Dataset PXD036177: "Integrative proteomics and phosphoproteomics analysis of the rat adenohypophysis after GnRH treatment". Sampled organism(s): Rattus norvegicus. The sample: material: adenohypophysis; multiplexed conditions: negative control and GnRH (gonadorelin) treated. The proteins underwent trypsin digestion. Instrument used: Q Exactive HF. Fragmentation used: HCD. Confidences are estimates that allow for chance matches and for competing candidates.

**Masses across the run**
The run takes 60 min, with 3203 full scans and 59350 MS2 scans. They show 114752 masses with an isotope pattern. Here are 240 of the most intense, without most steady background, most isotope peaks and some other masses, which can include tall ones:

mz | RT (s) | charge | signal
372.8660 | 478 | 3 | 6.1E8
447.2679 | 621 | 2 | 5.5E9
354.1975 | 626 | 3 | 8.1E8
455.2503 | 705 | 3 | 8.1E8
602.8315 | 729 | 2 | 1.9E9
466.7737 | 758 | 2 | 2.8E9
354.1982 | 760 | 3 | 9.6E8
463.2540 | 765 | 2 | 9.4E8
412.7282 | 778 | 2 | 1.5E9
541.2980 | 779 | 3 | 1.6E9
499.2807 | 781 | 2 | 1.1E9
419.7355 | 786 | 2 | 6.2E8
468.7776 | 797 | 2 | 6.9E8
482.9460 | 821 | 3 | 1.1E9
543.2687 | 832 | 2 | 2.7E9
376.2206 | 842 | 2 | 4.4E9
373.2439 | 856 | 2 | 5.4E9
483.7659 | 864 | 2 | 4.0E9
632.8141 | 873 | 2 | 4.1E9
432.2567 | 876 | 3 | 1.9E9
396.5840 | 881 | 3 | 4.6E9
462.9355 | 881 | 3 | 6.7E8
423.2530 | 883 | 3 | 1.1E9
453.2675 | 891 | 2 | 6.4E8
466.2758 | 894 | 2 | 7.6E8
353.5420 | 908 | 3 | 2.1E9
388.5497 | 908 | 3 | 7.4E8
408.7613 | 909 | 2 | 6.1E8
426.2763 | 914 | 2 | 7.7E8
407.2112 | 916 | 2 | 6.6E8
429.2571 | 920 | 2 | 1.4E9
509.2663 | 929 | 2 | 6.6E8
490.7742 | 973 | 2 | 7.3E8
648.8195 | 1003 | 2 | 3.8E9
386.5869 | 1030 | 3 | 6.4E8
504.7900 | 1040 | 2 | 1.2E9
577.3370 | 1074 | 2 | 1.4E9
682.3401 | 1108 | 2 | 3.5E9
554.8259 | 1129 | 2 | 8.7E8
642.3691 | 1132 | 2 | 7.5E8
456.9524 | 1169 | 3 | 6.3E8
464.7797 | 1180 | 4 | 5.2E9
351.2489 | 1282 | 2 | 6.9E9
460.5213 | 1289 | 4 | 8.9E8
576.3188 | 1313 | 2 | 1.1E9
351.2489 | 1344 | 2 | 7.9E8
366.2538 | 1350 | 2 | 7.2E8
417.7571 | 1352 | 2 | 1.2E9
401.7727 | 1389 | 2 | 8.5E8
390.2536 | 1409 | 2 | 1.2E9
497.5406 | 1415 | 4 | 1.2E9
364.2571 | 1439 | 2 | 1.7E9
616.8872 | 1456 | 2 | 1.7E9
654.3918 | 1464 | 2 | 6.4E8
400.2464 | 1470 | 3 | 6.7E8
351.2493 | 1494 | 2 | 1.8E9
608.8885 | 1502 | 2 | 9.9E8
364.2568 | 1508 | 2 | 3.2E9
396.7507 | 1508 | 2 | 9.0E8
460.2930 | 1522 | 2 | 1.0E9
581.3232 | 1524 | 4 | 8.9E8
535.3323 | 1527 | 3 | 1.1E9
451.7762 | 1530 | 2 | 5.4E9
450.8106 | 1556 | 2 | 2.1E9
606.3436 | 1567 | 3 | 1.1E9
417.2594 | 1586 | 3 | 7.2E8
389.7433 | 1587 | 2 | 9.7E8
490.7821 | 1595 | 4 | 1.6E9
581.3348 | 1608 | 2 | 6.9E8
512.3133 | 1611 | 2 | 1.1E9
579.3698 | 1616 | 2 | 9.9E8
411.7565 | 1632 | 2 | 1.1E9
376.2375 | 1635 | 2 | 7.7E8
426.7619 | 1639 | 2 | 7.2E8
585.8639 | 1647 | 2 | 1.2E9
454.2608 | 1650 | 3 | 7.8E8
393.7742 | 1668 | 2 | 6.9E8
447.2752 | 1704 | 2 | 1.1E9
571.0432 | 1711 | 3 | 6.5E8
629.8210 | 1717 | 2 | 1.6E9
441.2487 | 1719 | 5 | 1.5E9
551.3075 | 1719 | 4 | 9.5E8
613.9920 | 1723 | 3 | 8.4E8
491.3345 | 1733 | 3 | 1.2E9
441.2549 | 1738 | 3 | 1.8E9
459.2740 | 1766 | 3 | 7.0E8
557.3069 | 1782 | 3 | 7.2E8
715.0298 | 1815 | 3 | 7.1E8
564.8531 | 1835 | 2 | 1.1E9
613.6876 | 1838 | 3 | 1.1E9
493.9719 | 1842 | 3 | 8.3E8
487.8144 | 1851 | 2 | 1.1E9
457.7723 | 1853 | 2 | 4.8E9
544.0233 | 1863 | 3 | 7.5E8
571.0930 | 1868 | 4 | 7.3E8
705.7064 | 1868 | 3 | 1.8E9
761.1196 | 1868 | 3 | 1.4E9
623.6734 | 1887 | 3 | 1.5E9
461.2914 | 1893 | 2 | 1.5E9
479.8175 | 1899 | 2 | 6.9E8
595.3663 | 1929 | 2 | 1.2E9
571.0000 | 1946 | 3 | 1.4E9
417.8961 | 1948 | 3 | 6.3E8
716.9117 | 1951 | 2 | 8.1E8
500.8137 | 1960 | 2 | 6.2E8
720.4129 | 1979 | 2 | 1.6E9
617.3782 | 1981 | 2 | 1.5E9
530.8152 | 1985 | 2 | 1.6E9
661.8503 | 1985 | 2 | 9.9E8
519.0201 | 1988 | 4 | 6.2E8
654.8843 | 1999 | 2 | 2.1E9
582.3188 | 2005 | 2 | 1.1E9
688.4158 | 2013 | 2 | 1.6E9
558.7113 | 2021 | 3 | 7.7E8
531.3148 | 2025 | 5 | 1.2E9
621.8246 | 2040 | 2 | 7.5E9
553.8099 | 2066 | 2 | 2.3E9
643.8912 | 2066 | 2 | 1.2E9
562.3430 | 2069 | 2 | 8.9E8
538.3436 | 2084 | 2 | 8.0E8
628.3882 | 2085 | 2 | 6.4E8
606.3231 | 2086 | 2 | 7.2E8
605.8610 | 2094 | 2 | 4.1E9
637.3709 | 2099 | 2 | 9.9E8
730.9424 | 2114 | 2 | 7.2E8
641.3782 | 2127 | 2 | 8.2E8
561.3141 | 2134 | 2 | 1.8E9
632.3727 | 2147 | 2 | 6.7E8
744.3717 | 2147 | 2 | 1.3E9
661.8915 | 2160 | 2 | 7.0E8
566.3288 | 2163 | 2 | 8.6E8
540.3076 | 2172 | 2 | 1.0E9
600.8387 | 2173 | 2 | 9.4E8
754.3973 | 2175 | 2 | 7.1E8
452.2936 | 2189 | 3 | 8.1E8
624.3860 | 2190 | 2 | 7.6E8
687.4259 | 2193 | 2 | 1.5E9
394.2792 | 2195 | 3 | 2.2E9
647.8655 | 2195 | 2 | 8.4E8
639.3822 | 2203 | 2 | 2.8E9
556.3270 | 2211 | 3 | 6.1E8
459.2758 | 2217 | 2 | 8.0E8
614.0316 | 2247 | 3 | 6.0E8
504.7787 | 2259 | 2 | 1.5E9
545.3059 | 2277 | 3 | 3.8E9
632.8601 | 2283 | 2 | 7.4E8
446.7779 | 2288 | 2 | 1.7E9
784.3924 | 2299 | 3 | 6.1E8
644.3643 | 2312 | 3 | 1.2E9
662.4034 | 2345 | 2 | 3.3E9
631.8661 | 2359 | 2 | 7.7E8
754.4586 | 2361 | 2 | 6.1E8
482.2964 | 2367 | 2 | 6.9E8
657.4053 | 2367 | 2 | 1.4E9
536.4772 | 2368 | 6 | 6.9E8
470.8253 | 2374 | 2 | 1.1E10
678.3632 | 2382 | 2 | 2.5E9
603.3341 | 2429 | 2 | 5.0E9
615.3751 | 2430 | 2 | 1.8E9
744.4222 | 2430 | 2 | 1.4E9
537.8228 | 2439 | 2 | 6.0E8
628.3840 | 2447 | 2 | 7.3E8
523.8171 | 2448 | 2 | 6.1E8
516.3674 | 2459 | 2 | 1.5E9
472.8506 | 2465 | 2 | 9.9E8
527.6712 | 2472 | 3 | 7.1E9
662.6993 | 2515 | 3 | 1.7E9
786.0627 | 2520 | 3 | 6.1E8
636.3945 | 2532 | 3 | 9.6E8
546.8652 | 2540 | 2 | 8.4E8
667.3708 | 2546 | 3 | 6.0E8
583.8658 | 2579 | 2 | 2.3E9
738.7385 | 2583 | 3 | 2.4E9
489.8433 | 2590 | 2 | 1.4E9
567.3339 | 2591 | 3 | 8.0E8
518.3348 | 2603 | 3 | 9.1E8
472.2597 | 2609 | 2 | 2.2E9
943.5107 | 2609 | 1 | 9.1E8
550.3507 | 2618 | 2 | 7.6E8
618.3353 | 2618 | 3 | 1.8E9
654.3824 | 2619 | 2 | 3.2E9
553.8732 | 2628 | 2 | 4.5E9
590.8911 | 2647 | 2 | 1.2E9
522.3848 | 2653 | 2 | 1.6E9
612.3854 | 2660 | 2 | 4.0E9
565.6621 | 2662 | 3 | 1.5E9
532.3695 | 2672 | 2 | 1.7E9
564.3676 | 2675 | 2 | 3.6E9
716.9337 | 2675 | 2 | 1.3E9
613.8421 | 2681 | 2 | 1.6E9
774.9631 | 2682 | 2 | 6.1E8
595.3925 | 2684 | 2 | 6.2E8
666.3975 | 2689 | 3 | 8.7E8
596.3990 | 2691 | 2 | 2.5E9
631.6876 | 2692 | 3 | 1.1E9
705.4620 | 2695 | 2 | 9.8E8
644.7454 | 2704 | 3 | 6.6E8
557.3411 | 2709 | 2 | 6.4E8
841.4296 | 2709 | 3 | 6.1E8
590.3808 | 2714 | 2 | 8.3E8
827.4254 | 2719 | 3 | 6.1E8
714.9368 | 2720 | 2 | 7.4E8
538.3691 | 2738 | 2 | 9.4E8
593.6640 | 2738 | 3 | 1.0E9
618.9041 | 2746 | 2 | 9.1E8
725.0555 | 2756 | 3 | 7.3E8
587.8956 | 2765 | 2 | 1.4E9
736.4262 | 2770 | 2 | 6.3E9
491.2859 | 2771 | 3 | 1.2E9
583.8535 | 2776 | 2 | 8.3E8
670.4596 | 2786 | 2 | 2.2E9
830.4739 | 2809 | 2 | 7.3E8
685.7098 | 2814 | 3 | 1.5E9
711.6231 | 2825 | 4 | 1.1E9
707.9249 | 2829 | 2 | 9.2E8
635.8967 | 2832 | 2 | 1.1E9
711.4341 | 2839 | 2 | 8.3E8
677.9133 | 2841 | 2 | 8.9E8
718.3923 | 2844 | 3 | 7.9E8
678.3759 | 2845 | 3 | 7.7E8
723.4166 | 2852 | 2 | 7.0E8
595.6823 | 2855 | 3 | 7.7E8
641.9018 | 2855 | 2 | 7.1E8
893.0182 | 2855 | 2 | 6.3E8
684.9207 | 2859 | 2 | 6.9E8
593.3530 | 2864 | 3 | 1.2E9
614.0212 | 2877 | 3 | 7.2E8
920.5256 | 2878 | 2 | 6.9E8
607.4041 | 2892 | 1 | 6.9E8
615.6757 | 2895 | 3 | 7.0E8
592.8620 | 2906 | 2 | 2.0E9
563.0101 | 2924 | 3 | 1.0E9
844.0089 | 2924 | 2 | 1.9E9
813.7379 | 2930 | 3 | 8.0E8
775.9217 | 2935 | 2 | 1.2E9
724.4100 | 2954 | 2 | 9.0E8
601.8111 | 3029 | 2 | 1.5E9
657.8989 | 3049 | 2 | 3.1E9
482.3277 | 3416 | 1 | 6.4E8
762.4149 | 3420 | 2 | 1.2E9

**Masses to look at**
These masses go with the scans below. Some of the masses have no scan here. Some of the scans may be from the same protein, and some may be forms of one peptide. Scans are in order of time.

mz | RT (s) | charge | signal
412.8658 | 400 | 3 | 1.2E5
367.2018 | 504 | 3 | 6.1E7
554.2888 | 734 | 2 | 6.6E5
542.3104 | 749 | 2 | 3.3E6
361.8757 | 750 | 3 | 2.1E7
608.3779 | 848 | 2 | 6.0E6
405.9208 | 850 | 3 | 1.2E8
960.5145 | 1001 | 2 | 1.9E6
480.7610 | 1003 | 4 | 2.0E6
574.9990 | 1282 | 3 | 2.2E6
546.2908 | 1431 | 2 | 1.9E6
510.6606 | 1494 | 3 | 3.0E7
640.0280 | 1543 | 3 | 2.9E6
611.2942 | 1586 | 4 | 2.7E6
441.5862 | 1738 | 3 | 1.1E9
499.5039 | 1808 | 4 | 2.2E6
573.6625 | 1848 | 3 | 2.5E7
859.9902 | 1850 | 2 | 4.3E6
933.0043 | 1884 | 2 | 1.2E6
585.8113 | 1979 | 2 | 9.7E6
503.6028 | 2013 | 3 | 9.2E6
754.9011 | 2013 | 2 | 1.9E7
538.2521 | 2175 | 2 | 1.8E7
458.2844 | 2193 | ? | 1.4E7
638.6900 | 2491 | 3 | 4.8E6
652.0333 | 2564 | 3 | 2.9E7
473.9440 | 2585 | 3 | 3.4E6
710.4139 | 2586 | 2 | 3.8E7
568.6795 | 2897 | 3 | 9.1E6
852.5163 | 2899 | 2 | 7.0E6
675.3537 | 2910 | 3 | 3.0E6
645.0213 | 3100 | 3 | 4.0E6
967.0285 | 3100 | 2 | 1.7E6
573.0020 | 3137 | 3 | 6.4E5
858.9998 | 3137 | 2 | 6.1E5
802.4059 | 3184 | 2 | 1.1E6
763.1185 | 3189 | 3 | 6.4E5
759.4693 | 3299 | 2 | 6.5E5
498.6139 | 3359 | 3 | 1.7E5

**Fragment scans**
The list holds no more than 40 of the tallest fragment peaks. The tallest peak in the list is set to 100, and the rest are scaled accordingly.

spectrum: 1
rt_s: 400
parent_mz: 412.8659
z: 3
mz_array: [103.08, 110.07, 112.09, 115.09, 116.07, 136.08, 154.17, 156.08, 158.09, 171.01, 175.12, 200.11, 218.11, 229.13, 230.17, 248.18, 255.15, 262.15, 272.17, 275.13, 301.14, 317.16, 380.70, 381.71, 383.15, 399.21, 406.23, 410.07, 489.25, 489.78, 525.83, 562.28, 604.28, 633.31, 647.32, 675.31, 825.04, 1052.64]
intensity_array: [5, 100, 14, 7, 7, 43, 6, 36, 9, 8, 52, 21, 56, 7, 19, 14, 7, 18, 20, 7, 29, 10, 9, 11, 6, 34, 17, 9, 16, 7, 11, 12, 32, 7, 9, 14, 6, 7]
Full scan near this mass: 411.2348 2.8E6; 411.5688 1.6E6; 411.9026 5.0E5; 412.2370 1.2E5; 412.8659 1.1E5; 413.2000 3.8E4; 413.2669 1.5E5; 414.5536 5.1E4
Proposed peptides:
* (tmt)-GSN(deam)DAYHSR, 0.95
Protein: Cystatin-C (Cst3, P14841)
Assigned peaks: {"imm H": 110.07, "imm R-NH3": 112.09, "imm Y": 136.08, "y1-NH3+": 158.09, "y1+": 175.12, "y3++": 200.11, "whole tag": 230.17, "y2+": 262.15, "y5++": 317.16, "y3+": 399.21, "b3+": 489.25, "y4+": 562.28, "b4+": 604.28, "y5+": 633.31, "a5+": 647.32, "b5+": 675.31}

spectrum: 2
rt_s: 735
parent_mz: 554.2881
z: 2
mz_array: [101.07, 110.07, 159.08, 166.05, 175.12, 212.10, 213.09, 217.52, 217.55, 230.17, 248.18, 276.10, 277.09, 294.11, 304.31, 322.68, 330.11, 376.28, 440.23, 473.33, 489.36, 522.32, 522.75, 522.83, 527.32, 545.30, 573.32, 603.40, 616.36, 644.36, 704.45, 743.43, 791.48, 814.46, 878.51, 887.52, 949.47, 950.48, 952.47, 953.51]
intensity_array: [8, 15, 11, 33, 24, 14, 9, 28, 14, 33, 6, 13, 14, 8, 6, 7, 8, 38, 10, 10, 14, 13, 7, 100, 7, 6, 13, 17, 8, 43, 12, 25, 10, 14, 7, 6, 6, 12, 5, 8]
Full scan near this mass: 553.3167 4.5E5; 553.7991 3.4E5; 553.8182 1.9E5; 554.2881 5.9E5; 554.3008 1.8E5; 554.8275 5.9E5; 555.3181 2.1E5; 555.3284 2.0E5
Proposed peptides:
* (tmt)-NTQAVAQM(ox), 0.99
Protein: Carboxylesterase 1C (Ces1c, P10959)
Assigned peaks: {"imm Q": 101.07, "y1+": 166.05, "whole tag": 230.17, "y2-H2O+": 276.10, "y2-NH3+": 277.09, "y2+": 294.11, "b3+": 573.32, "a4+": 616.36, "b4+": 644.36, "b6+": 814.46}

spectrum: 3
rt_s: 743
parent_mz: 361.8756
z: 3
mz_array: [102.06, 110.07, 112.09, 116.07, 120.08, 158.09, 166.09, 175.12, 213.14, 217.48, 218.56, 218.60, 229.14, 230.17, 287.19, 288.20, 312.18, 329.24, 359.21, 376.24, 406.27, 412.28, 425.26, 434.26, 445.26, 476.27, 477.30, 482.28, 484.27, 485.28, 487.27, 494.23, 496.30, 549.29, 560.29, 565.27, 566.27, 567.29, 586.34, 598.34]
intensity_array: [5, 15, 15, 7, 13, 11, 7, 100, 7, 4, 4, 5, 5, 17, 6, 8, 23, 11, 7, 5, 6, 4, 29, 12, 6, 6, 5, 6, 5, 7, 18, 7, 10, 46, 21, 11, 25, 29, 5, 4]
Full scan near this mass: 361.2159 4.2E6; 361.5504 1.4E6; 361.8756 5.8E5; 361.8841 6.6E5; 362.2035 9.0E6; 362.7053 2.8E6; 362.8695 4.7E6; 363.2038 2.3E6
Proposed peptides:
* (tmt)-SQDVLHR, 0.95
Protein: Protein MON2 homolog (Mon2, D3ZCG3)
Assigned peaks: {"imm H": 110.07, "imm R-NH3": 112.09, "y1-NH3+": 158.09, "y1+": 175.12, "y3++": 213.14, "whole tag": 230.17, "y2+": 312.18, "y3+": 425.26, "b2+": 445.26, "b3+": 560.29}

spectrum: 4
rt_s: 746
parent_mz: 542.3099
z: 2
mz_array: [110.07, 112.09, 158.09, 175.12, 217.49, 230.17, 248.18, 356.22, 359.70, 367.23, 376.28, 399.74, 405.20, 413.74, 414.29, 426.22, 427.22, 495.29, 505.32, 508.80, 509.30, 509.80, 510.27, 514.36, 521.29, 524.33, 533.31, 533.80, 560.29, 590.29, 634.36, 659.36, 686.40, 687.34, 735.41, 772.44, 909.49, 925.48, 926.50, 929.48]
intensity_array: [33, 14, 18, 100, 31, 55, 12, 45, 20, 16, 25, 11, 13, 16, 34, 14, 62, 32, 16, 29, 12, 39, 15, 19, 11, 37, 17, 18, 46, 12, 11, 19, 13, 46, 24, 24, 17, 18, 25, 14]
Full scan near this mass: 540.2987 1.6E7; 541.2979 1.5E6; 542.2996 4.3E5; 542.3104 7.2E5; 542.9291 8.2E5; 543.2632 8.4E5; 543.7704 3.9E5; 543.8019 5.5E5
Proposed peptides:
* (tmt)-SQDVLHR, 0.85
* none of these, 0.15
Protein: Protein MON2 homolog (Mon2, D3ZCG3)
Assigned peaks: {"imm H": 110.07, "imm R-NH3": 112.09, "y1-NH3+": 158.09, "y1+": 175.12, "whole tag": 230.17, "y4+": 524.33, "precursor-H2O++": 533.31, "precursor-NH3++": 533.80, "b3+": 560.29, "b4+": 659.36, "b5+": 772.44, "b6+": 909.49}

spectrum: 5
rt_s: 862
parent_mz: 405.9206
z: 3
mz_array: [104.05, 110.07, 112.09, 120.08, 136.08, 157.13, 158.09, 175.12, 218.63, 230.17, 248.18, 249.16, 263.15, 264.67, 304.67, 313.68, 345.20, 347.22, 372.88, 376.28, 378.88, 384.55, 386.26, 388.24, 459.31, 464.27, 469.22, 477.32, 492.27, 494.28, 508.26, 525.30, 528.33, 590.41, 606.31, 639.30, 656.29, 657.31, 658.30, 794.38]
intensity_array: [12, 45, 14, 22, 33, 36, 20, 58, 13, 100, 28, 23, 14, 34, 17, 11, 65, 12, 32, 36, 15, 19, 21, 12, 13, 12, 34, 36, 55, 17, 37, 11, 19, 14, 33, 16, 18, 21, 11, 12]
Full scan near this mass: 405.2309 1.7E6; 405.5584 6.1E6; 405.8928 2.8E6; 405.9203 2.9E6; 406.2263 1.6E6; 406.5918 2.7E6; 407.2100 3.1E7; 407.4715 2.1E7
Proposed peptides:
* (tmt)-GTHTLTK(tmt), 0.98
Protein: Cystatin-C (Cst3, P14841)
Assigned peaks: {"imm H": 110.07, "whole tag": 230.17, "b3++": 263.15, "b4-H2O++": 304.67, "b4++": 313.68, "y1+": 376.28, "b2+": 388.24, "y2-H2O+": 459.31, "y2+": 477.32, "b3+": 525.30, "y3+": 590.41}

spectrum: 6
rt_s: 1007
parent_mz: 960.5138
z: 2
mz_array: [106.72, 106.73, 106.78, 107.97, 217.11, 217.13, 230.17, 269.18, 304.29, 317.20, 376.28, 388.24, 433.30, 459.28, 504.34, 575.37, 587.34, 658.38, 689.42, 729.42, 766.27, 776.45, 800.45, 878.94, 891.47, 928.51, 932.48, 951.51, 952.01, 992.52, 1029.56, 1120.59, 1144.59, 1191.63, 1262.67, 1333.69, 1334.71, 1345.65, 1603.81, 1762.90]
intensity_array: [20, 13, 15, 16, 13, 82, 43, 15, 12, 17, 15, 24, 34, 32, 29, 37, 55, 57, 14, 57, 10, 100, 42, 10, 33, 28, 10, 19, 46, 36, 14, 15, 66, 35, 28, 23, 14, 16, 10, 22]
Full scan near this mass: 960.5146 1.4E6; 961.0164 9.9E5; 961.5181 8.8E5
Proposed peptides:
* (tmt)-SAAQAAAQTN(deam)SNAAGK(tmt), 0.99
Protein: SERPINE1 mRNA-binding protein 1 (Serbp1, Q6AXS5)
Assigned peaks: {"whole tag": 230.17, "b1+": 317.20, "y1+": 376.28, "b2+": 388.24, "y2+": 433.30, "b3+": 459.28, "y3+": 504.34, "y4+": 575.37, "b4+": 587.34, "b5+": 658.38, "y5+": 689.42, "b6+": 729.42, "y6+": 776.45, "b7+": 800.45, "y7+": 891.47, "b8+": 928.51, "precursor-H2O++": 951.51, "precursor-NH3++": 952.01, "y8+": 992.52, "b9+": 1029.56, "y9+": 1120.59, "b10+": 1144.59, "y10+": 1191.63, "y11+": 1262.67, "y12+": 1333.69, "b12+": 1345.65, "y15+": 1603.81}

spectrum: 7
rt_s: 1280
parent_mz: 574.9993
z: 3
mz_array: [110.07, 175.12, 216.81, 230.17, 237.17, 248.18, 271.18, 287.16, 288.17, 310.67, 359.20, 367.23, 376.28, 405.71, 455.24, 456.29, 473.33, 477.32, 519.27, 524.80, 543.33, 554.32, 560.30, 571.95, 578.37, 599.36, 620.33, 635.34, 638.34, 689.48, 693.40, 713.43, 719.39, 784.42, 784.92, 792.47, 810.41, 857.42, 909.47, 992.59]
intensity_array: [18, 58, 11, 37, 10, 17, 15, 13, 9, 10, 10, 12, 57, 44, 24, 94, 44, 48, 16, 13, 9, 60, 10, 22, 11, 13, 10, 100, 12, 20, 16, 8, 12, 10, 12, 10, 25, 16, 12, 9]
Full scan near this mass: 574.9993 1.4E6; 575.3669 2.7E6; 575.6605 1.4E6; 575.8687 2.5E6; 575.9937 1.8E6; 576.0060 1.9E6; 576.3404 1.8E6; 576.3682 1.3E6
Proposed peptides:
* (tmt)-HPSSPPVVDTTK(tmt), 0.99
Protein: Carboxylesterase 1C (Ces1c, P10959)
Assigned peaks: {"imm H": 110.07, "whole tag": 230.17, "b4-H2O++": 310.67, "b5-H2O++": 359.20, "b1+": 367.23, "y1+": 376.28, "y2+": 477.32, "y8++": 543.33, "y3+": 578.37, "b4-H2O+": 620.33, "b4+": 638.34, "y4+": 693.40, "y5+": 792.47}

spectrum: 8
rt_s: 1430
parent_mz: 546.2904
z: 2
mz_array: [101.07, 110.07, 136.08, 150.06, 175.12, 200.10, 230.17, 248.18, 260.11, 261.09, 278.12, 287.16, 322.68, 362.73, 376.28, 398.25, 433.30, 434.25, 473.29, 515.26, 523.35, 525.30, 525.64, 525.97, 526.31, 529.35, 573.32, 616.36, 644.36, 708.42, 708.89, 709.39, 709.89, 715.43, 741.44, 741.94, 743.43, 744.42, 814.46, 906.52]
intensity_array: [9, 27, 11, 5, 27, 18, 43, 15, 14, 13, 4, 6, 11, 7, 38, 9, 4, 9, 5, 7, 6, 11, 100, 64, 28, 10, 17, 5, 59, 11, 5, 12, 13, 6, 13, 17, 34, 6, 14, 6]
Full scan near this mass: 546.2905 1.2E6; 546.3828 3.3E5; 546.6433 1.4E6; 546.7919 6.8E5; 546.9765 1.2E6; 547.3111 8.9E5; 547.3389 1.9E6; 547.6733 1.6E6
Compared with scan 2, this peptide measures about 16.00 Da lighter. Recurring here: that scan's b3+, b4+ and b6+. Moved by the same mass: scan 2's y1+ to 150.06, y2+ to 278.12.
Proposed peptides:
* (tmt)-NTQAVAQM, 0.99
Protein: Carboxylesterase 1C (Ces1c, P10959)
Assigned peaks: {"imm Q": 101.07, "y1+": 150.06, "whole tag": 230.17, "y2-H2O+": 260.11, "y2-NH3+": 261.09, "y2+": 278.12, "b3+": 573.32, "a4+": 616.36, "b4+": 644.36, "a5+": 715.43, "b5+": 743.43, "b6+": 814.46}

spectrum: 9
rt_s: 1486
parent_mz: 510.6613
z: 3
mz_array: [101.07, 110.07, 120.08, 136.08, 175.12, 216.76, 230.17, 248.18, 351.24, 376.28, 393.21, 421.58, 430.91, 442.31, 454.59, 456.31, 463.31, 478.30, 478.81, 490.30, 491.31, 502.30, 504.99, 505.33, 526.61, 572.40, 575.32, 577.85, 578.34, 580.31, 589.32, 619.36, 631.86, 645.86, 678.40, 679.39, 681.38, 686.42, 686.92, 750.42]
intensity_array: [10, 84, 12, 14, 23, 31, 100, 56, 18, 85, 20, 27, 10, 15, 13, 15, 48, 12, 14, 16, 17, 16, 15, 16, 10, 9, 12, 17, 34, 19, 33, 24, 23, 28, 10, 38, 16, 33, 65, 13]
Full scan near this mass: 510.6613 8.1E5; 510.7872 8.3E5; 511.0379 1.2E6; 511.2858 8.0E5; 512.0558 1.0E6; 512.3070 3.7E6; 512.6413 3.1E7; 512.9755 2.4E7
Proposed peptides:
* (tmt)-K(tmt)NPLQDK(tmt), 0.95
Protein: Vacuolar protein sorting 13 homolog C (Vps13c, A0A8I5ZMR7)
Assigned peaks: {"imm Q": 101.07, "whole tag": 230.17, "b2++": 351.24, "y1+": 376.28, "b4++": 456.31, "y2+": 491.31, "precursor-NH3+++": 504.99, "b6++": 577.85, "y3+": 619.36}

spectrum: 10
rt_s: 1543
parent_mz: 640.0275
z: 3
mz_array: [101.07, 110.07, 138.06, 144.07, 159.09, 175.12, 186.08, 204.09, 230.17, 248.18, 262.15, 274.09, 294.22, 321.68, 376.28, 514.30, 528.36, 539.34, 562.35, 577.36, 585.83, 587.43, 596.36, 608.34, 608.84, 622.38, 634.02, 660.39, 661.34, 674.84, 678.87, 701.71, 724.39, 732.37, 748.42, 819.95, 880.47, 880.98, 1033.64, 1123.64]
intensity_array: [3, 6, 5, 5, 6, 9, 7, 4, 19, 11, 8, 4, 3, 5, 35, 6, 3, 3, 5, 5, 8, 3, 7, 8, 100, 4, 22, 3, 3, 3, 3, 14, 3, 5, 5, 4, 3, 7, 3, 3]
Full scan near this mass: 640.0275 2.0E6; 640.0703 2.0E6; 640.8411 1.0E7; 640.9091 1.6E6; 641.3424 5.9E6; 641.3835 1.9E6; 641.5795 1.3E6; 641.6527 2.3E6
Proposed peptides:
* (tmt)-K(tmt)PNEGADGQ(deam)WK(tmt), 0.45
* none of these, 0.55
Protein: SERPINE1 mRNA-binding protein 1 (Serbp1, Q6AXS5), if the peptide is right
Assigned peaks: {"imm W": 159.09, "whole tag": 230.17, "b1++": 294.22, "y1+": 376.28, "y2+": 562.35, "b7++": 585.83, "b1+": 587.43, "b9++": 678.87, "y4+": 748.42}

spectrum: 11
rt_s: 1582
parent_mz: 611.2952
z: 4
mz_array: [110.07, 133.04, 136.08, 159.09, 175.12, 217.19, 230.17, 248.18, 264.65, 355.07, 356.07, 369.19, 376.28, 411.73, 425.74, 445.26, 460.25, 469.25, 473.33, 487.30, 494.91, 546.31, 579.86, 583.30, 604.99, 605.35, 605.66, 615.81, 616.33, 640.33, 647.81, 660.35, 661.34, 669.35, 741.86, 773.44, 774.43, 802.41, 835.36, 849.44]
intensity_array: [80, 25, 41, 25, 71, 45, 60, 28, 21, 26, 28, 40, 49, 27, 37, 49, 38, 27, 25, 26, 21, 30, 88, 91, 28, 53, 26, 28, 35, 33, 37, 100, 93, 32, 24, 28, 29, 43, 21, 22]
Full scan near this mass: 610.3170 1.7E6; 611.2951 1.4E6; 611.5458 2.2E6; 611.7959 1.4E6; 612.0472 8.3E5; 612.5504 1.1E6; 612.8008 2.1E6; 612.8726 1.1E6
Proposed peptides:
* (tmt)-SQTNLTNC(cam)PFHDQ(deam)PHLM(ox)R, 0.30
* (tmt)-SQTNLTN(deam)C(cam)PFHDQPHLM(ox)R, 0.10
* none of these, 0.60
Protein: Cystatin-C (Cst3, P14841), if the peptide is right
Assigned peaks (top candidate): {"imm H": 110.07, "imm C(cam)": 133.04, "y1+": 175.12, "whole tag": 230.17, "b2+": 445.26, "b3+": 546.31, "y10-CH4SO++": 615.81, "y10++": 647.81, "b4+": 660.35, "y5+": 669.35, "b5+": 773.44, "y13++": 835.36}

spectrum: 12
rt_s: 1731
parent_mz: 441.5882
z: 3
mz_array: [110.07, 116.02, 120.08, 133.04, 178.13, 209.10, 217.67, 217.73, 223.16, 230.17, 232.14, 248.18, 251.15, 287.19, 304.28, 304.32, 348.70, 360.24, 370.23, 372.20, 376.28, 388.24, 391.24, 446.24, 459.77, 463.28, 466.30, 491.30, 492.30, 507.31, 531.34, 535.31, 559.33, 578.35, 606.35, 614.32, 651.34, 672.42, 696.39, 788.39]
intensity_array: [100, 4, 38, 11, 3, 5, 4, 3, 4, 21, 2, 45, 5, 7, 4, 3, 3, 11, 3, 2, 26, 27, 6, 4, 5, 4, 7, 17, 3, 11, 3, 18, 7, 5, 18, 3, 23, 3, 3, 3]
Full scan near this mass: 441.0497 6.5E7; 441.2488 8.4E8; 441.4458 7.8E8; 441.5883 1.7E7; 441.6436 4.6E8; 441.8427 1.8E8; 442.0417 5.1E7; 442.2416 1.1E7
Proposed peptides: not identified

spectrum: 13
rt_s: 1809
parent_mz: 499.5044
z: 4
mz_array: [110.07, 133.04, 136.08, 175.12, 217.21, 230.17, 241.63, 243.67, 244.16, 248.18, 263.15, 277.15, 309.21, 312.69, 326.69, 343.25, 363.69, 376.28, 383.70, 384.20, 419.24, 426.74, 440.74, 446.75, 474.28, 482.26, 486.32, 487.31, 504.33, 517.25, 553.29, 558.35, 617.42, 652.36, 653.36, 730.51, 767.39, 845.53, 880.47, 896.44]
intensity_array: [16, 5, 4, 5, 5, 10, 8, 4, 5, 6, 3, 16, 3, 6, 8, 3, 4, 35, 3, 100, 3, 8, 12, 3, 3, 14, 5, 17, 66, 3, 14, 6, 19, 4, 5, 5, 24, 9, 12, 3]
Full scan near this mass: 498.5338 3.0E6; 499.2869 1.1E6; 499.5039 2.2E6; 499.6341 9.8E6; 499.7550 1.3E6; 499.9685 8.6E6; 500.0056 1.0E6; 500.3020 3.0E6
Proposed peptides:
* (tmt)-LTNC(cam)PFHDQPHLMR, 0.90
Protein: Cystatin-C (Cst3, P14841)
Assigned peaks: {"imm H": 110.07, "imm C(cam)": 133.04, "y1+": 175.12, "whole tag": 230.17, "b1+": 343.25, "y3+": 419.24, "y8++": 517.25, "b3+": 558.35, "y5+": 653.36, "y7+": 896.44}

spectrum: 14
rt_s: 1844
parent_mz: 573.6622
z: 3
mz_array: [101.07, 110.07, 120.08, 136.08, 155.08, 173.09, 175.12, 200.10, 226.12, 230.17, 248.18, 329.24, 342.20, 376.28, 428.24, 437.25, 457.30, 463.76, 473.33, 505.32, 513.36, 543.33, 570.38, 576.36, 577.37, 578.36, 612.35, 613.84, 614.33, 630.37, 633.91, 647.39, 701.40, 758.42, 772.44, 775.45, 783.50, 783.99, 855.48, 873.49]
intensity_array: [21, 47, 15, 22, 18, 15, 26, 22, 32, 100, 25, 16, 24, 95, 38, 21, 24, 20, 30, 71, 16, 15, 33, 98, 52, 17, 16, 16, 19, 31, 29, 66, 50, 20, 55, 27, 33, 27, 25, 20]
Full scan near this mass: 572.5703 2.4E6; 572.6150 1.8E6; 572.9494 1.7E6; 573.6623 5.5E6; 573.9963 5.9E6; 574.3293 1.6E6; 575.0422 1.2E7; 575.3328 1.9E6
Proposed peptides:
* (tmt)-EALSAATAQAAEK(tmt), 0.99
Protein: Vacuolar protein sorting 13 homolog C (Vps13c, A0A8I5ZMR7)
Assigned peaks: {"imm Q": 101.07, "int AT-H2O": 155.08, "int AT": 173.09, "int AQ": 200.10, "whole tag": 230.17, "y1+": 376.28, "y2+": 505.32, "b3+": 543.33, "y3+": 576.36, "b4-H2O+": 612.35, "b4+": 630.37, "y4+": 647.39, "b5+": 701.40, "y5-NH3+": 758.42, "b6+": 772.44, "y5+": 775.45, "b7-H2O+": 855.48, "b7+": 873.49}

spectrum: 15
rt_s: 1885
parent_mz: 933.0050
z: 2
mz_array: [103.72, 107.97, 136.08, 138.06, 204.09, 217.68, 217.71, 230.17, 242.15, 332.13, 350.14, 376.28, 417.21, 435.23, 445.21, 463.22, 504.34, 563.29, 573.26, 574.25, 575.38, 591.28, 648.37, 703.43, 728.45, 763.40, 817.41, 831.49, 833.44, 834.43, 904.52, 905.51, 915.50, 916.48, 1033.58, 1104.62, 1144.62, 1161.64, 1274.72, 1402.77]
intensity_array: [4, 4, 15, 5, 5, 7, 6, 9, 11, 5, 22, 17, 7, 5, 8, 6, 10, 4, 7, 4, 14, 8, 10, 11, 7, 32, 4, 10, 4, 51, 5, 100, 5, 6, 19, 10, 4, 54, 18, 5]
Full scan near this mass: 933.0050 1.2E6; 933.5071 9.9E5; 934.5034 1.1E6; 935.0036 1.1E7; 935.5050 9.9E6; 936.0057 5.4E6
Proposed peptides:
* EGYLQIGATTQQAQK(tmt), 0.99
Protein: Carboxylesterase 1C (Ces1c, P10959) (or a close relative)
Assigned peaks: {"imm Y": 136.08, "whole tag": 230.17, "int LQ": 242.15, "b3-H2O+": 332.13, "b3+": 350.14, "y1+": 376.28, "a4+": 435.23, "b4-H2O+": 445.21, "b4+": 463.22, "y2+": 504.34, "b5-H2O+": 573.26, "b5-NH3+": 574.25, "y3+": 575.38, "b5+": 591.28, "y4+": 703.43, "y5+": 831.49, "y6-NH3+": 915.50, "y7+": 1033.58, "y8+": 1104.62, "y9-NH3+": 1144.62, "y9+": 1161.64, "y10+": 1274.72, "y11+": 1402.77}

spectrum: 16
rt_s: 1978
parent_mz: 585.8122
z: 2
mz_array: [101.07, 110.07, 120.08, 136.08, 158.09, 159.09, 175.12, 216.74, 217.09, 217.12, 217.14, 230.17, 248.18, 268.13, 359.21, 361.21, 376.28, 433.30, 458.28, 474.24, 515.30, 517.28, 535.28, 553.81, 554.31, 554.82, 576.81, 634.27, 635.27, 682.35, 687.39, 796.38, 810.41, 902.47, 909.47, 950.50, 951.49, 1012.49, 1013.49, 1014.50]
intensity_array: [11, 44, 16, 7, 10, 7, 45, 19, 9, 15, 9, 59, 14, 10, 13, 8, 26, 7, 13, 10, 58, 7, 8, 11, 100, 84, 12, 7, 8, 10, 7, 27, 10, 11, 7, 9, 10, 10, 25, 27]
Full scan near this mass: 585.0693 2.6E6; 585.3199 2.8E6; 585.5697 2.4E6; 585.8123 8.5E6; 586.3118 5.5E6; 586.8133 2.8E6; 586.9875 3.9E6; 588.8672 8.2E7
Proposed peptides:
* (tmt)-MSSFNLSR, 0.99
Protein: Vacuolar protein sorting 13 homolog C (Vps13c, A0A8I5ZMR7)
Assigned peaks: {"imm F": 120.08, "y1-NH3+": 158.09, "y1+": 175.12, "whole tag": 230.17, "b1+": 361.21, "b3+": 535.28, "precursor-H2O++": 576.81, "b4+": 682.35, "b5+": 796.38, "y7+": 810.41, "b6+": 909.47}

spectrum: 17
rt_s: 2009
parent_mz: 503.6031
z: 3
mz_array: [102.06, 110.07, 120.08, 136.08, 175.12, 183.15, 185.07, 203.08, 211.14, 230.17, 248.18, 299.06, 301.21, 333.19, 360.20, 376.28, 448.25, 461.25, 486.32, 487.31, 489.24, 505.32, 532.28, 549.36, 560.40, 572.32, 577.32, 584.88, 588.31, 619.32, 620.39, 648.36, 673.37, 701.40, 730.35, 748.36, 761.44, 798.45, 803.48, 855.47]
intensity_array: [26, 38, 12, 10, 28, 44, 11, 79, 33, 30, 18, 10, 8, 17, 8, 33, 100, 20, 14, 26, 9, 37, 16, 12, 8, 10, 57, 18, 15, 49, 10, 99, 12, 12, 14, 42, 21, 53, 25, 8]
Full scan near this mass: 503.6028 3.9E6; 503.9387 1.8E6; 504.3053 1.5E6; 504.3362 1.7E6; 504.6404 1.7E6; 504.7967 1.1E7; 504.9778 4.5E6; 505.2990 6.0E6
Proposed peptides:
* (tmt)-AFEAIESAQSAR, 0.99
Protein: Vacuolar protein sorting 13 homolog C (Vps13c, A0A8I5ZMR7)
Assigned peaks: {"imm E": 102.06, "imm F": 120.08, "y1+": 175.12, "whole tag": 230.17, "b1+": 301.21, "y3+": 333.19, "y4+": 461.25, "y5+": 532.28, "b3+": 577.32, "y6+": 619.32, "b4+": 648.36, "y7-H2O+": 730.35, "y7+": 748.36, "b5+": 761.44}

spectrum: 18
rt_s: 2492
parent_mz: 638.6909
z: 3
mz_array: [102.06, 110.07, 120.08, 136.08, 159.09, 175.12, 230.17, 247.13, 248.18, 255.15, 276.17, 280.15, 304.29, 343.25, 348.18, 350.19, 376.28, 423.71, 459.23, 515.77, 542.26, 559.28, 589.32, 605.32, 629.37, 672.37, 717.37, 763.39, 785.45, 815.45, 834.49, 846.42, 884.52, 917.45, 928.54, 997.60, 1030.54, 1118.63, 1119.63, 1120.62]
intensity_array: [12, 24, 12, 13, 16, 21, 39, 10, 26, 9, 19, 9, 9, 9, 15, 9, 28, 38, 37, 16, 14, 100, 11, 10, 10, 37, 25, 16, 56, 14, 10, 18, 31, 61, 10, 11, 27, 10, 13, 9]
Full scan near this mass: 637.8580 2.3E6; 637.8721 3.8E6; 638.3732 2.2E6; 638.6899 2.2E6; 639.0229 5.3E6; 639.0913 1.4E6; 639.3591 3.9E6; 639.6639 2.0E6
Proposed peptides:
* (tmt)-QSGSQEALVLLPGETR, 0.99
Protein: Vacuolar protein sorting 13 homolog C (Vps13c, A0A8I5ZMR7)
Assigned peaks: {"imm E": 102.06, "y1+": 175.12, "whole tag": 230.17, "y2+": 276.17, "y5++": 280.15, "y5-NH3+": 542.26, "y5+": 559.28, "b4+": 589.32, "y6+": 672.37, "b5+": 717.37, "y7+": 785.45, "b6+": 846.42, "y8+": 884.52, "b7+": 917.45, "y9+": 997.60, "b8+": 1030.54}

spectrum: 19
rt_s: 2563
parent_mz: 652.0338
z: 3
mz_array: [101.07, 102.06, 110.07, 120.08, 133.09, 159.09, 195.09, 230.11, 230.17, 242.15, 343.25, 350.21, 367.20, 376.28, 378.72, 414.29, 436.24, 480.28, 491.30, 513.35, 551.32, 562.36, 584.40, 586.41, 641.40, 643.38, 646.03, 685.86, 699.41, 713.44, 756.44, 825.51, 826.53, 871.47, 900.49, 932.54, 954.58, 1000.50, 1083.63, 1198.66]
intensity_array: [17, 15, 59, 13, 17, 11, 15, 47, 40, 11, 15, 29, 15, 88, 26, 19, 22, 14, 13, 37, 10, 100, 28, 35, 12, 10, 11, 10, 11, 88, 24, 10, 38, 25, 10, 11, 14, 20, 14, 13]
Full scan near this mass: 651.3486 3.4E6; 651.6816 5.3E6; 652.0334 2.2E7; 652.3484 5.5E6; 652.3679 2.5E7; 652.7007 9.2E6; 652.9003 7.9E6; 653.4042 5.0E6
Proposed peptides:
* (tmt)-LAVAELQEN(deam)GHWK(tmt), 0.99
Protein: RCG40012, isoform CRA_a (Pgm2l1, A6I6M0)
Assigned peaks: {"imm Q": 101.07, "imm E": 102.06, "imm H": 110.07, "imm W": 159.09, "int GH": 195.09, "whole tag": 230.17, "int LQ": 242.15, "b1+": 343.25, "y3++": 350.21, "y1+": 376.28, "y4++": 378.72, "b2+": 414.29, "y5++": 436.24, "y2+": 562.36, "b4+": 584.40, "precursor-H2O+++": 646.03, "y9++": 685.86, "y3+": 699.41, "b5+": 713.44, "y4+": 756.44, "b6+": 826.53, "y5+": 871.47, "b7+": 954.58, "y6+": 1000.50, "b8+": 1083.63, "b9+": 1198.66}

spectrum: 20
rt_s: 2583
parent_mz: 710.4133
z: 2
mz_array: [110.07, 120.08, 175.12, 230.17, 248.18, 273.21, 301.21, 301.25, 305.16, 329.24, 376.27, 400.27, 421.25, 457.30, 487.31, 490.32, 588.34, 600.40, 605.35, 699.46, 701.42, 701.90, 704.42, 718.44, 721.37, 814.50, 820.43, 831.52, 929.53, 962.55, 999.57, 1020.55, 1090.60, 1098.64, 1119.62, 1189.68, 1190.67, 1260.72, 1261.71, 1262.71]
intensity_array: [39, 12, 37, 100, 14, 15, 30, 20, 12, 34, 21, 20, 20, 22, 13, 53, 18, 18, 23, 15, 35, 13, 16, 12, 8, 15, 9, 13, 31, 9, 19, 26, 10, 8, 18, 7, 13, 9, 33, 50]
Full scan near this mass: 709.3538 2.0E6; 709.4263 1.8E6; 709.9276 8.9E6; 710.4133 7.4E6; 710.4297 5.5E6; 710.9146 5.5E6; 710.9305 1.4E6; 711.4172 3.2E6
Proposed peptides:
* (tmt)-AVSIVGNEVFR, 0.99
Protein: Vacuolar protein sorting 13 homolog C (Vps13c, A0A8I5ZMR7)
Assigned peaks: {"imm F": 120.08, "y1+": 175.12, "whole tag": 230.17, "a1+": 273.21, "b1+": 301.21, "y2-NH3+": 305.16, "b2+": 400.27, "y3+": 421.25, "b3+": 487.31, "b4+": 600.40, "b5+": 699.46, "precursor-H2O++": 701.42, "precursor-NH3++": 701.90, "y6+": 721.37, "y7+": 820.43, "b8+": 999.57, "y9+": 1020.55, "b9+": 1098.64, "y10+": 1119.62}
Probably mixed in: (tmt)-VQMLIDNK(tmt) (2+), giving y1+ 376.27, b2+ 457.30, y2+ 490.32, b3+ 588.34, y3+ 605.35, y4+ 718.44, b5+ 814.50, b6+ 929.53

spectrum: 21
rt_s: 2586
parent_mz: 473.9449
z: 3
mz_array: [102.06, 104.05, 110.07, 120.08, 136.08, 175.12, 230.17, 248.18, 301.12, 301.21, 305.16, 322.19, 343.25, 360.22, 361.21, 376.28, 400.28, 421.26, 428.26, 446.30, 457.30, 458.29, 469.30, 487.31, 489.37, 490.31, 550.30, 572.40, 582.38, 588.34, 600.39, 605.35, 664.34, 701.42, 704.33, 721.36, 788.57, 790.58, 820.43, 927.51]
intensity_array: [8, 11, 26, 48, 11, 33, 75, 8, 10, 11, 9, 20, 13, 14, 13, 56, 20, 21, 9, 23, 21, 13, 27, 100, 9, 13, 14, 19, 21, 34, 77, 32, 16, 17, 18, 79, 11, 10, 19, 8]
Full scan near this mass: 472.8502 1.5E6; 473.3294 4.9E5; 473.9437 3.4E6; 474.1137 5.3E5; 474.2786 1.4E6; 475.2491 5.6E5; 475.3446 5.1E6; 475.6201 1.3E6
The same neutral mass as scan 20, in a different charge state and at about the same time. Recurring here: scan 20's b1+, b2+, b3+, b4+, y1+, y3+, y6+ and y7+.
Proposed peptides:
* (tmt)-AVSIVGNEVFR, 0.99
Protein: Vacuolar protein sorting 13 homolog C (Vps13c, A0A8I5ZMR7)
Assigned peaks: {"imm E": 102.06, "imm F": 120.08, "y1+": 175.12, "whole tag": 230.17, "int GNE": 301.12, "b1+": 301.21, "y2-NH3+": 305.16, "y2+": 322.19, "b2+": 400.28, "y3+": 421.26, "b3-H2O+": 469.30, "b3+": 487.31, "y4+": 550.30, "a4+": 572.40, "b4-H2O+": 582.38, "b4+": 600.39, "y5+": 664.34, "y6-NH3+": 704.33, "y6+": 721.36, "y7+": 820.43}

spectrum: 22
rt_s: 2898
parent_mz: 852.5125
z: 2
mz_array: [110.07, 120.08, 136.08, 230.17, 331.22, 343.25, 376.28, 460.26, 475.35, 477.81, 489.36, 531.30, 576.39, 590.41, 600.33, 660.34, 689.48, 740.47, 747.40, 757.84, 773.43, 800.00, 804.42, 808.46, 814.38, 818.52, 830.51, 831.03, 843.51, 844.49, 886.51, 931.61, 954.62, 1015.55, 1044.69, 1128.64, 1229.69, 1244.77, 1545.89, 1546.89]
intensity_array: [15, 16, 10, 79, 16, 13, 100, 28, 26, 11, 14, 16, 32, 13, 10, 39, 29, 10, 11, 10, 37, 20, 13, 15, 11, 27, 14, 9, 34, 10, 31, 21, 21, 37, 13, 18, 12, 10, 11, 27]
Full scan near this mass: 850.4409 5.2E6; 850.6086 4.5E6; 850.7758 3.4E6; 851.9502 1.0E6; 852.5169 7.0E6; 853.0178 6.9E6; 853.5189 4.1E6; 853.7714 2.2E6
Proposed peptides:
* (tmt)-TEAELLELTVK(tmt), 0.99
Protein: Carboxylesterase 1C (Ces1c, P10959)
Assigned peaks: {"whole tag": 230.17, "b1+": 331.22, "y1+": 376.28, "b2+": 460.26, "y2+": 475.35, "b3+": 531.30, "y3+": 576.39, "b4+": 660.34, "y4+": 689.48, "b5+": 773.43, "y5+": 818.52, "precursor-H2O++": 843.51, "b6+": 886.51, "y6+": 931.61, "b7+": 1015.55, "y7+": 1044.69, "b8+": 1128.64, "b9+": 1229.69, "y9+": 1244.77}

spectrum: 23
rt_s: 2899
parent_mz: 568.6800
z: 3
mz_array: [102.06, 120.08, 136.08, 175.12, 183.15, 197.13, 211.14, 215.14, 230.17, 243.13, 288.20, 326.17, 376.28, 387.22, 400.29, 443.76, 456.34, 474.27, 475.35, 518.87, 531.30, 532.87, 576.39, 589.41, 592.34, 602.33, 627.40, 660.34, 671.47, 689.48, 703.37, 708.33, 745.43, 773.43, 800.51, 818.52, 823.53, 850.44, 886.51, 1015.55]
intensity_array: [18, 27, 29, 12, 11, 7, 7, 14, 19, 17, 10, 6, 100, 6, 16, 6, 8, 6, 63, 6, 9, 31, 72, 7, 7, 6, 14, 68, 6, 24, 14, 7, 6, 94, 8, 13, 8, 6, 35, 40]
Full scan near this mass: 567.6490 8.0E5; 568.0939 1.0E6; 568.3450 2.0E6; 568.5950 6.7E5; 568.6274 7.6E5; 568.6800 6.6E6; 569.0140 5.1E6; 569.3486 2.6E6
Same neutral mass as scan 22, in a different charge state and at about the same time. Recurring here: that scan's b5+, b6+, b7+, y1+, y2+, y3+, y4+ and y5+.
Proposed peptides:
* (tmt)-TEAELLELTVK(tmt), 0.99
Protein: Carboxylesterase 1C (Ces1c, P10959)
Assigned peaks: {"imm E": 102.06, "int LT-H2O": 197.13, "int LT": 215.14, "whole tag": 230.17, "int EL": 243.13, "y1+": 376.28, "y2+": 475.35, "b3+": 531.30, "y3+": 576.39, "b4+": 660.34, "y4-H2O+": 671.47, "y4+": 689.48, "a5+": 745.43, "b5+": 773.43, "y5-H2O+": 800.51, "y5+": 818.52, "b6+": 886.51, "b7+": 1015.55}

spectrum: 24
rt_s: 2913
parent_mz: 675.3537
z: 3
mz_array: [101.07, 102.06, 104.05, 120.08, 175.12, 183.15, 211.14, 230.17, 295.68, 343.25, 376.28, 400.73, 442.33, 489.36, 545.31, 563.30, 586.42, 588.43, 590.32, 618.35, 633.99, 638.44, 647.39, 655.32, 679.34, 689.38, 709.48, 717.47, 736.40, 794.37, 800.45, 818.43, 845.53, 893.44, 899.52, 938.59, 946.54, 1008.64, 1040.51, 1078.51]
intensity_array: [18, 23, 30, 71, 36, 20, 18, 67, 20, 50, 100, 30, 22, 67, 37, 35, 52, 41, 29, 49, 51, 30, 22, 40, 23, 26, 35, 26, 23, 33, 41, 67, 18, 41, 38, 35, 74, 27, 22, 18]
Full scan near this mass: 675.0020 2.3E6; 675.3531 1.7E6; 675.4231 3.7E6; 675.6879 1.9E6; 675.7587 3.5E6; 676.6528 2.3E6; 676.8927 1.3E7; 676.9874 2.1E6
Proposed peptides:
* (tmt)-VTC(cam)VEMEPLAEYVVR, 0.90
Protein: protein-tyrosine-phosphatase (Ptprk, A0ABK0LF19)
Assigned peaks: {"imm E": 102.06, "imm M": 104.05, "y1+": 175.12, "whole tag": 230.17, "b3+": 590.32, "b4+": 689.38, "y6+": 736.40, "b5+": 818.43, "y8+": 946.54, "b7+": 1078.51}

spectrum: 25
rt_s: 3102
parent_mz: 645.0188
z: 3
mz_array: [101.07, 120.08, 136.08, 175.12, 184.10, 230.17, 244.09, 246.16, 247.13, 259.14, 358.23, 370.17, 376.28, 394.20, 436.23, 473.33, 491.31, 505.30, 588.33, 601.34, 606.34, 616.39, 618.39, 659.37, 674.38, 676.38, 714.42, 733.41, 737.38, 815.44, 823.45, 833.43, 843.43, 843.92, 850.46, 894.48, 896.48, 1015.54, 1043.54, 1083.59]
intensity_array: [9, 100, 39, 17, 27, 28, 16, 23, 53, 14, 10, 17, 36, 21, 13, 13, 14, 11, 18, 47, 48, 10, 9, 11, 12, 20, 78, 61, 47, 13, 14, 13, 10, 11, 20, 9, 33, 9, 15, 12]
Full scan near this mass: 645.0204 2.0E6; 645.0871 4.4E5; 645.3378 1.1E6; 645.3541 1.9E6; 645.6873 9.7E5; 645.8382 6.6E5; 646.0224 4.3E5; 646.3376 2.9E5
Proposed peptides:
* (tmt)-EIELPSGQLMGLFNR, 0.99
Protein: RNA cytidine acetyltransferase (Nat10, A6HNS0)
Assigned peaks: {"imm Q": 101.07, "imm F": 120.08, "y1+": 175.12, "whole tag": 230.17, "int PSGQ": 370.17, "y3+": 436.23, "b3+": 601.34, "y5+": 606.34, "b4+": 714.42, "y6+": 737.38, "y7-NH3+": 833.43, "y7+": 850.46, "b8+": 1083.59}

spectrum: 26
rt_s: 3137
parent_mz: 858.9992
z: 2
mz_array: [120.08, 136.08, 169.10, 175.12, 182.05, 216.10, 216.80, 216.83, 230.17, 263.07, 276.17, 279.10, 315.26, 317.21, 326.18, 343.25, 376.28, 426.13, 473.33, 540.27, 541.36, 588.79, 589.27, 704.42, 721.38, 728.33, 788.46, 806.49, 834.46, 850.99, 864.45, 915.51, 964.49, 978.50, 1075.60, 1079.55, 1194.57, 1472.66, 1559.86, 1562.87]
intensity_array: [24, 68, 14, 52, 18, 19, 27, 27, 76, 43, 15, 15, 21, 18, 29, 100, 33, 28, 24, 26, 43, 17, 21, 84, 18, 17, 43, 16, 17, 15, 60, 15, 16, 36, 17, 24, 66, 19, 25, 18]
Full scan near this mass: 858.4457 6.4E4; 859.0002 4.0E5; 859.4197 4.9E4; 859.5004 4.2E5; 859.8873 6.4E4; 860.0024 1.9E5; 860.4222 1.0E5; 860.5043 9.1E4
Proposed peptides:
* (tmt)-SFQEILQIVSPAR, 0.90
Protein: Protein MON2 homolog (Mon2, D3ZCG3)
Assigned peaks: {"imm F": 120.08, "y1+": 175.12, "whole tag": 230.17, "b1+": 317.21, "y3-NH3+": 326.18, "b4+": 721.38, "b5+": 834.46, "b7+": 1075.60}

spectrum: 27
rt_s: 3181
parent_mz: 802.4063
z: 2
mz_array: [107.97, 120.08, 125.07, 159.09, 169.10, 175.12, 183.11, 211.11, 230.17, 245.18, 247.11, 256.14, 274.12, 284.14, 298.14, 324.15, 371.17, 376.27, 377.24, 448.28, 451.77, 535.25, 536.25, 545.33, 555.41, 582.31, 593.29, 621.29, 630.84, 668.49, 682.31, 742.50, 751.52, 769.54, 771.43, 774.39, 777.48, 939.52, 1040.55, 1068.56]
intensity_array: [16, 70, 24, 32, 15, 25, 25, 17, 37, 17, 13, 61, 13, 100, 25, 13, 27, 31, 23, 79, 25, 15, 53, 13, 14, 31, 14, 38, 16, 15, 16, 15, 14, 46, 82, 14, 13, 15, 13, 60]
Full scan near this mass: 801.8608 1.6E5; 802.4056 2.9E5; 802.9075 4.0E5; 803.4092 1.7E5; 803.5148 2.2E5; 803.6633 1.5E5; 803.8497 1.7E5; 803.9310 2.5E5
Proposed peptides:
* (tmt)-FAPPEPAEPWSF, 0.99
Protein: Carboxylesterase 1C (Ces1c, P10959)
Assigned peaks: {"imm F": 120.08, "imm W": 159.09, "whole tag": 230.17, "int EPA": 298.14, "int PPE": 324.15, "int PWS": 371.17, "b1+": 377.24, "b2+": 448.28, "y4+": 536.25, "b3+": 545.33, "int PPEPAE": 621.29, "b5+": 771.43, "b7+": 939.52, "b8+": 1068.56}

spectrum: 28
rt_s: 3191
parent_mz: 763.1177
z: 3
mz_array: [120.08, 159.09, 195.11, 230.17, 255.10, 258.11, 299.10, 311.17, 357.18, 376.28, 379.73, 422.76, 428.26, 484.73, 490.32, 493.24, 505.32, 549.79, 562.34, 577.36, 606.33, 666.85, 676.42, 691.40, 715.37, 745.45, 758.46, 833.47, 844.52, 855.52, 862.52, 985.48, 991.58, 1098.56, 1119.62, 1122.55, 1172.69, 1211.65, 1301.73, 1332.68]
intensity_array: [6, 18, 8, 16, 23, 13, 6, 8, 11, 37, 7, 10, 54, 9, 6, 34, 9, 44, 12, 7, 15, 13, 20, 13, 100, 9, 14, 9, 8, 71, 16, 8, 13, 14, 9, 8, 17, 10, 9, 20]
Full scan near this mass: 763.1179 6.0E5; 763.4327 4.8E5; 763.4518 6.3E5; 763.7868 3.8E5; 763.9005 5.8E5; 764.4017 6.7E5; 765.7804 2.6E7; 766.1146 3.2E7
Proposed peptides:
* (tmt)-FSLVSVEQLSLPPVADK(tmt), 0.99
Protein: Vacuolar protein sorting 13 homolog C (Vps13c, A0A8I5ZMR7)
Assigned peaks: {"imm F": 120.08, "whole tag": 230.17, "int VEQ": 357.18, "y1+": 376.28, "y5++": 379.73, "y6++": 428.26, "y3+": 562.34, "b3+": 577.36, "b4+": 676.42, "b5-H2O+": 745.45, "y5+": 758.46, "b6-H2O+": 844.52, "y6+": 855.52, "b6+": 862.52, "b7+": 991.58, "b8+": 1119.62, "b10-H2O+": 1301.73}

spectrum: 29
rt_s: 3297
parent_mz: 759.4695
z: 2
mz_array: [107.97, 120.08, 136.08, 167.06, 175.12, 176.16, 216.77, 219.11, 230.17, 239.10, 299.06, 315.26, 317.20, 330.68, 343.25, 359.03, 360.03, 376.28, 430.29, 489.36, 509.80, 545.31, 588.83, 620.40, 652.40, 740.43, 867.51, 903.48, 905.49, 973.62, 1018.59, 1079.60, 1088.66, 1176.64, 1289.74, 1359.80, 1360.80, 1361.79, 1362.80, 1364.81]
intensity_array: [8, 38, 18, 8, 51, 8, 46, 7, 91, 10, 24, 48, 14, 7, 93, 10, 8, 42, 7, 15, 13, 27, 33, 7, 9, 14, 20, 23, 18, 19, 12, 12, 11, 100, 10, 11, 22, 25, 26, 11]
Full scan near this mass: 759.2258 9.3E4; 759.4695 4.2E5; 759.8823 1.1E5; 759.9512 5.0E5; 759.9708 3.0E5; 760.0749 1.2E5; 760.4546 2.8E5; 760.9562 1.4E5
Proposed peptides:
* (tmt)-SLDVFNIILVR, 0.99
Protein: Vacuolar protein sorting 13 homolog C (Vps13c, A0A8I5ZMR7)
Assigned peaks: {"imm F": 120.08, "y1+": 175.12, "whole tag": 230.17, "b1+": 317.20, "b2+": 430.29, "b3+": 545.31, "b6+": 905.49, "y8+": 973.62, "b7+": 1018.59, "y9+": 1088.66}

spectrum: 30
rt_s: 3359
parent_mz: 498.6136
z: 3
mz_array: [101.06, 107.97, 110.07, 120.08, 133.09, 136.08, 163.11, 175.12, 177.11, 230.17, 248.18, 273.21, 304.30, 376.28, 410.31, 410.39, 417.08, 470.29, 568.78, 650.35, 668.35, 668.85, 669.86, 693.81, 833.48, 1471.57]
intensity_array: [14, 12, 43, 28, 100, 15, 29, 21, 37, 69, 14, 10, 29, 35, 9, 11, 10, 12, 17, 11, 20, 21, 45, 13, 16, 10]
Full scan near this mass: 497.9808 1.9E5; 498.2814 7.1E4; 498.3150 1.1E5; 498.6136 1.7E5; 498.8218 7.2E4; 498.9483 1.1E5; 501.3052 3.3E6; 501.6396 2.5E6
Proposed peptides: unassigned

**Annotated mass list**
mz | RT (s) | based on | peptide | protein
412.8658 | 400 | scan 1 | (tmt)-GSN(deam)DAYHSR | Cst3
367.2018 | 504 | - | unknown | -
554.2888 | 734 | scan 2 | (tmt)-NTQAVAQM(ox) | Ces1c
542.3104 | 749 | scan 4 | (tmt)-SQDVLHR | Mon2
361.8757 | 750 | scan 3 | (tmt)-SQDVLHR | Mon2
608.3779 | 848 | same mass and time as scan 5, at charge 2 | (tmt)-GTHTLTK(tmt) | Cst3
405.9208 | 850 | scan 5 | (tmt)-GTHTLTK(tmt) | Cst3
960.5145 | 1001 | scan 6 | (tmt)-SAAQAAAQTN(deam)SNAAGK(tmt) | Serbp1
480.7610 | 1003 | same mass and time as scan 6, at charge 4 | (tmt)-SAAQAAAQTN(deam)SNAAGK(tmt) | Serbp1
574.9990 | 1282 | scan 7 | (tmt)-HPSSPPVVDTTK(tmt) | Ces1c
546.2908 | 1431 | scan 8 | (tmt)-NTQAVAQM | Ces1c
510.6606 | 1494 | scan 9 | (tmt)-K(tmt)NPLQDK(tmt) | Vps13c
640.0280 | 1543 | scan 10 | (tmt)-K(tmt)PNEGADGQ(deam)WK(tmt) (only a guess) | Serbp1, if the peptide is right
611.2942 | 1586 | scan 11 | (tmt)-SQTNLTNC(cam)PFHDQ(deam)PHLM(ox)R (only a guess) | Cst3, if the peptide is right
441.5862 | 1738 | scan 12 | unknown | -
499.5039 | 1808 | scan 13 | (tmt)-LTNC(cam)PFHDQPHLMR | Cst3
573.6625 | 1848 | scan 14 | (tmt)-EALSAATAQAAEK(tmt) | Vps13c
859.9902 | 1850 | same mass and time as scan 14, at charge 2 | (tmt)-EALSAATAQAAEK(tmt) | Vps13c
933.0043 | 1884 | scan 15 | EGYLQIGATTQQAQK(tmt) | Ces1c (or a close relative)
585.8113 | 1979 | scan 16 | (tmt)-MSSFNLSR | Vps13c
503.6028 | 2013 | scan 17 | (tmt)-AFEAIESAQSAR | Vps13c
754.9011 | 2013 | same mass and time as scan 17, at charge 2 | (tmt)-AFEAIESAQSAR | Vps13c
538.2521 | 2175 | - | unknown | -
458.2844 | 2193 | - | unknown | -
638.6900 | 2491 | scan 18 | (tmt)-QSGSQEALVLLPGETR | Vps13c
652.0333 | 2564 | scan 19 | (tmt)-LAVAELQEN(deam)GHWK(tmt) | Pgm2l1
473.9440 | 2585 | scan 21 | (tmt)-AVSIVGNEVFR | Vps13c
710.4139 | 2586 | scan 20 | (tmt)-AVSIVGNEVFR | Vps13c
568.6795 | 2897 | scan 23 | (tmt)-TEAELLELTVK(tmt) | Ces1c
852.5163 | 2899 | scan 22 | (tmt)-TEAELLELTVK(tmt) | Ces1c
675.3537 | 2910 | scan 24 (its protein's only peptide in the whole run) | (tmt)-VTC(cam)VEMEPLAEYVVR | Ptprk (rests on one peptide)
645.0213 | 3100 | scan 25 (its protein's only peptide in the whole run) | (tmt)-EIELPSGQLMGLFNR | Nat10 (rests on one peptide)
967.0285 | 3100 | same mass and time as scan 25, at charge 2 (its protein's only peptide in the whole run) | (tmt)-EIELPSGQLMGLFNR | Nat10 (rests on one peptide)
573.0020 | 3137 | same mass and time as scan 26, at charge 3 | (tmt)-SFQEILQIVSPAR | Mon2
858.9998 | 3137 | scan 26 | (tmt)-SFQEILQIVSPAR | Mon2
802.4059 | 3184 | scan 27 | (tmt)-FAPPEPAEPWSF | Ces1c
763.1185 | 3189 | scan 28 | (tmt)-FSLVSVEQLSLPPVADK(tmt) | Vps13c
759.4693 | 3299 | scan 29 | (tmt)-SLDVFNIILVR | Vps13c
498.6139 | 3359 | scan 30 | unknown | -

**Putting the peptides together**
- Scans 1, 5 and 13: 3 peptides of Cystatin-C (Cst3, P14841). These scans cover residues 57-65, 100-113 and 128-134 of its 140 residues. Scan 11 may belong here too.
- Scans 2, 7, 8, 15, 22, 23 and 27: 5 peptides of Carboxylesterase 1C (Ces1c, P10959). These scans cover residues 19-30, 65-76, 259-266, 289-299 and 509-523 of its 549 residues. 1 of the peptides could also come from a close relative.
- Scans 3, 4 and 26: 2 peptides of Protein MON2 homolog (Mon2, D3ZCG3). These scans cover residues 1166-1178 and 1613-1619 of its 1715 residues.
- Scans 9, 14, 16, 17, 18, 20, 21, 28 and 29: 8 peptides of Vacuolar protein sorting 13 homolog C (Vps13c, A0A8I5ZMR7). These scans cover residues 412-422, 1121-1131, 1187-1199, 1764-1780, 2329-2335, 2829-2836, 2964-2979 and 3694-3705 of its 3718 residues.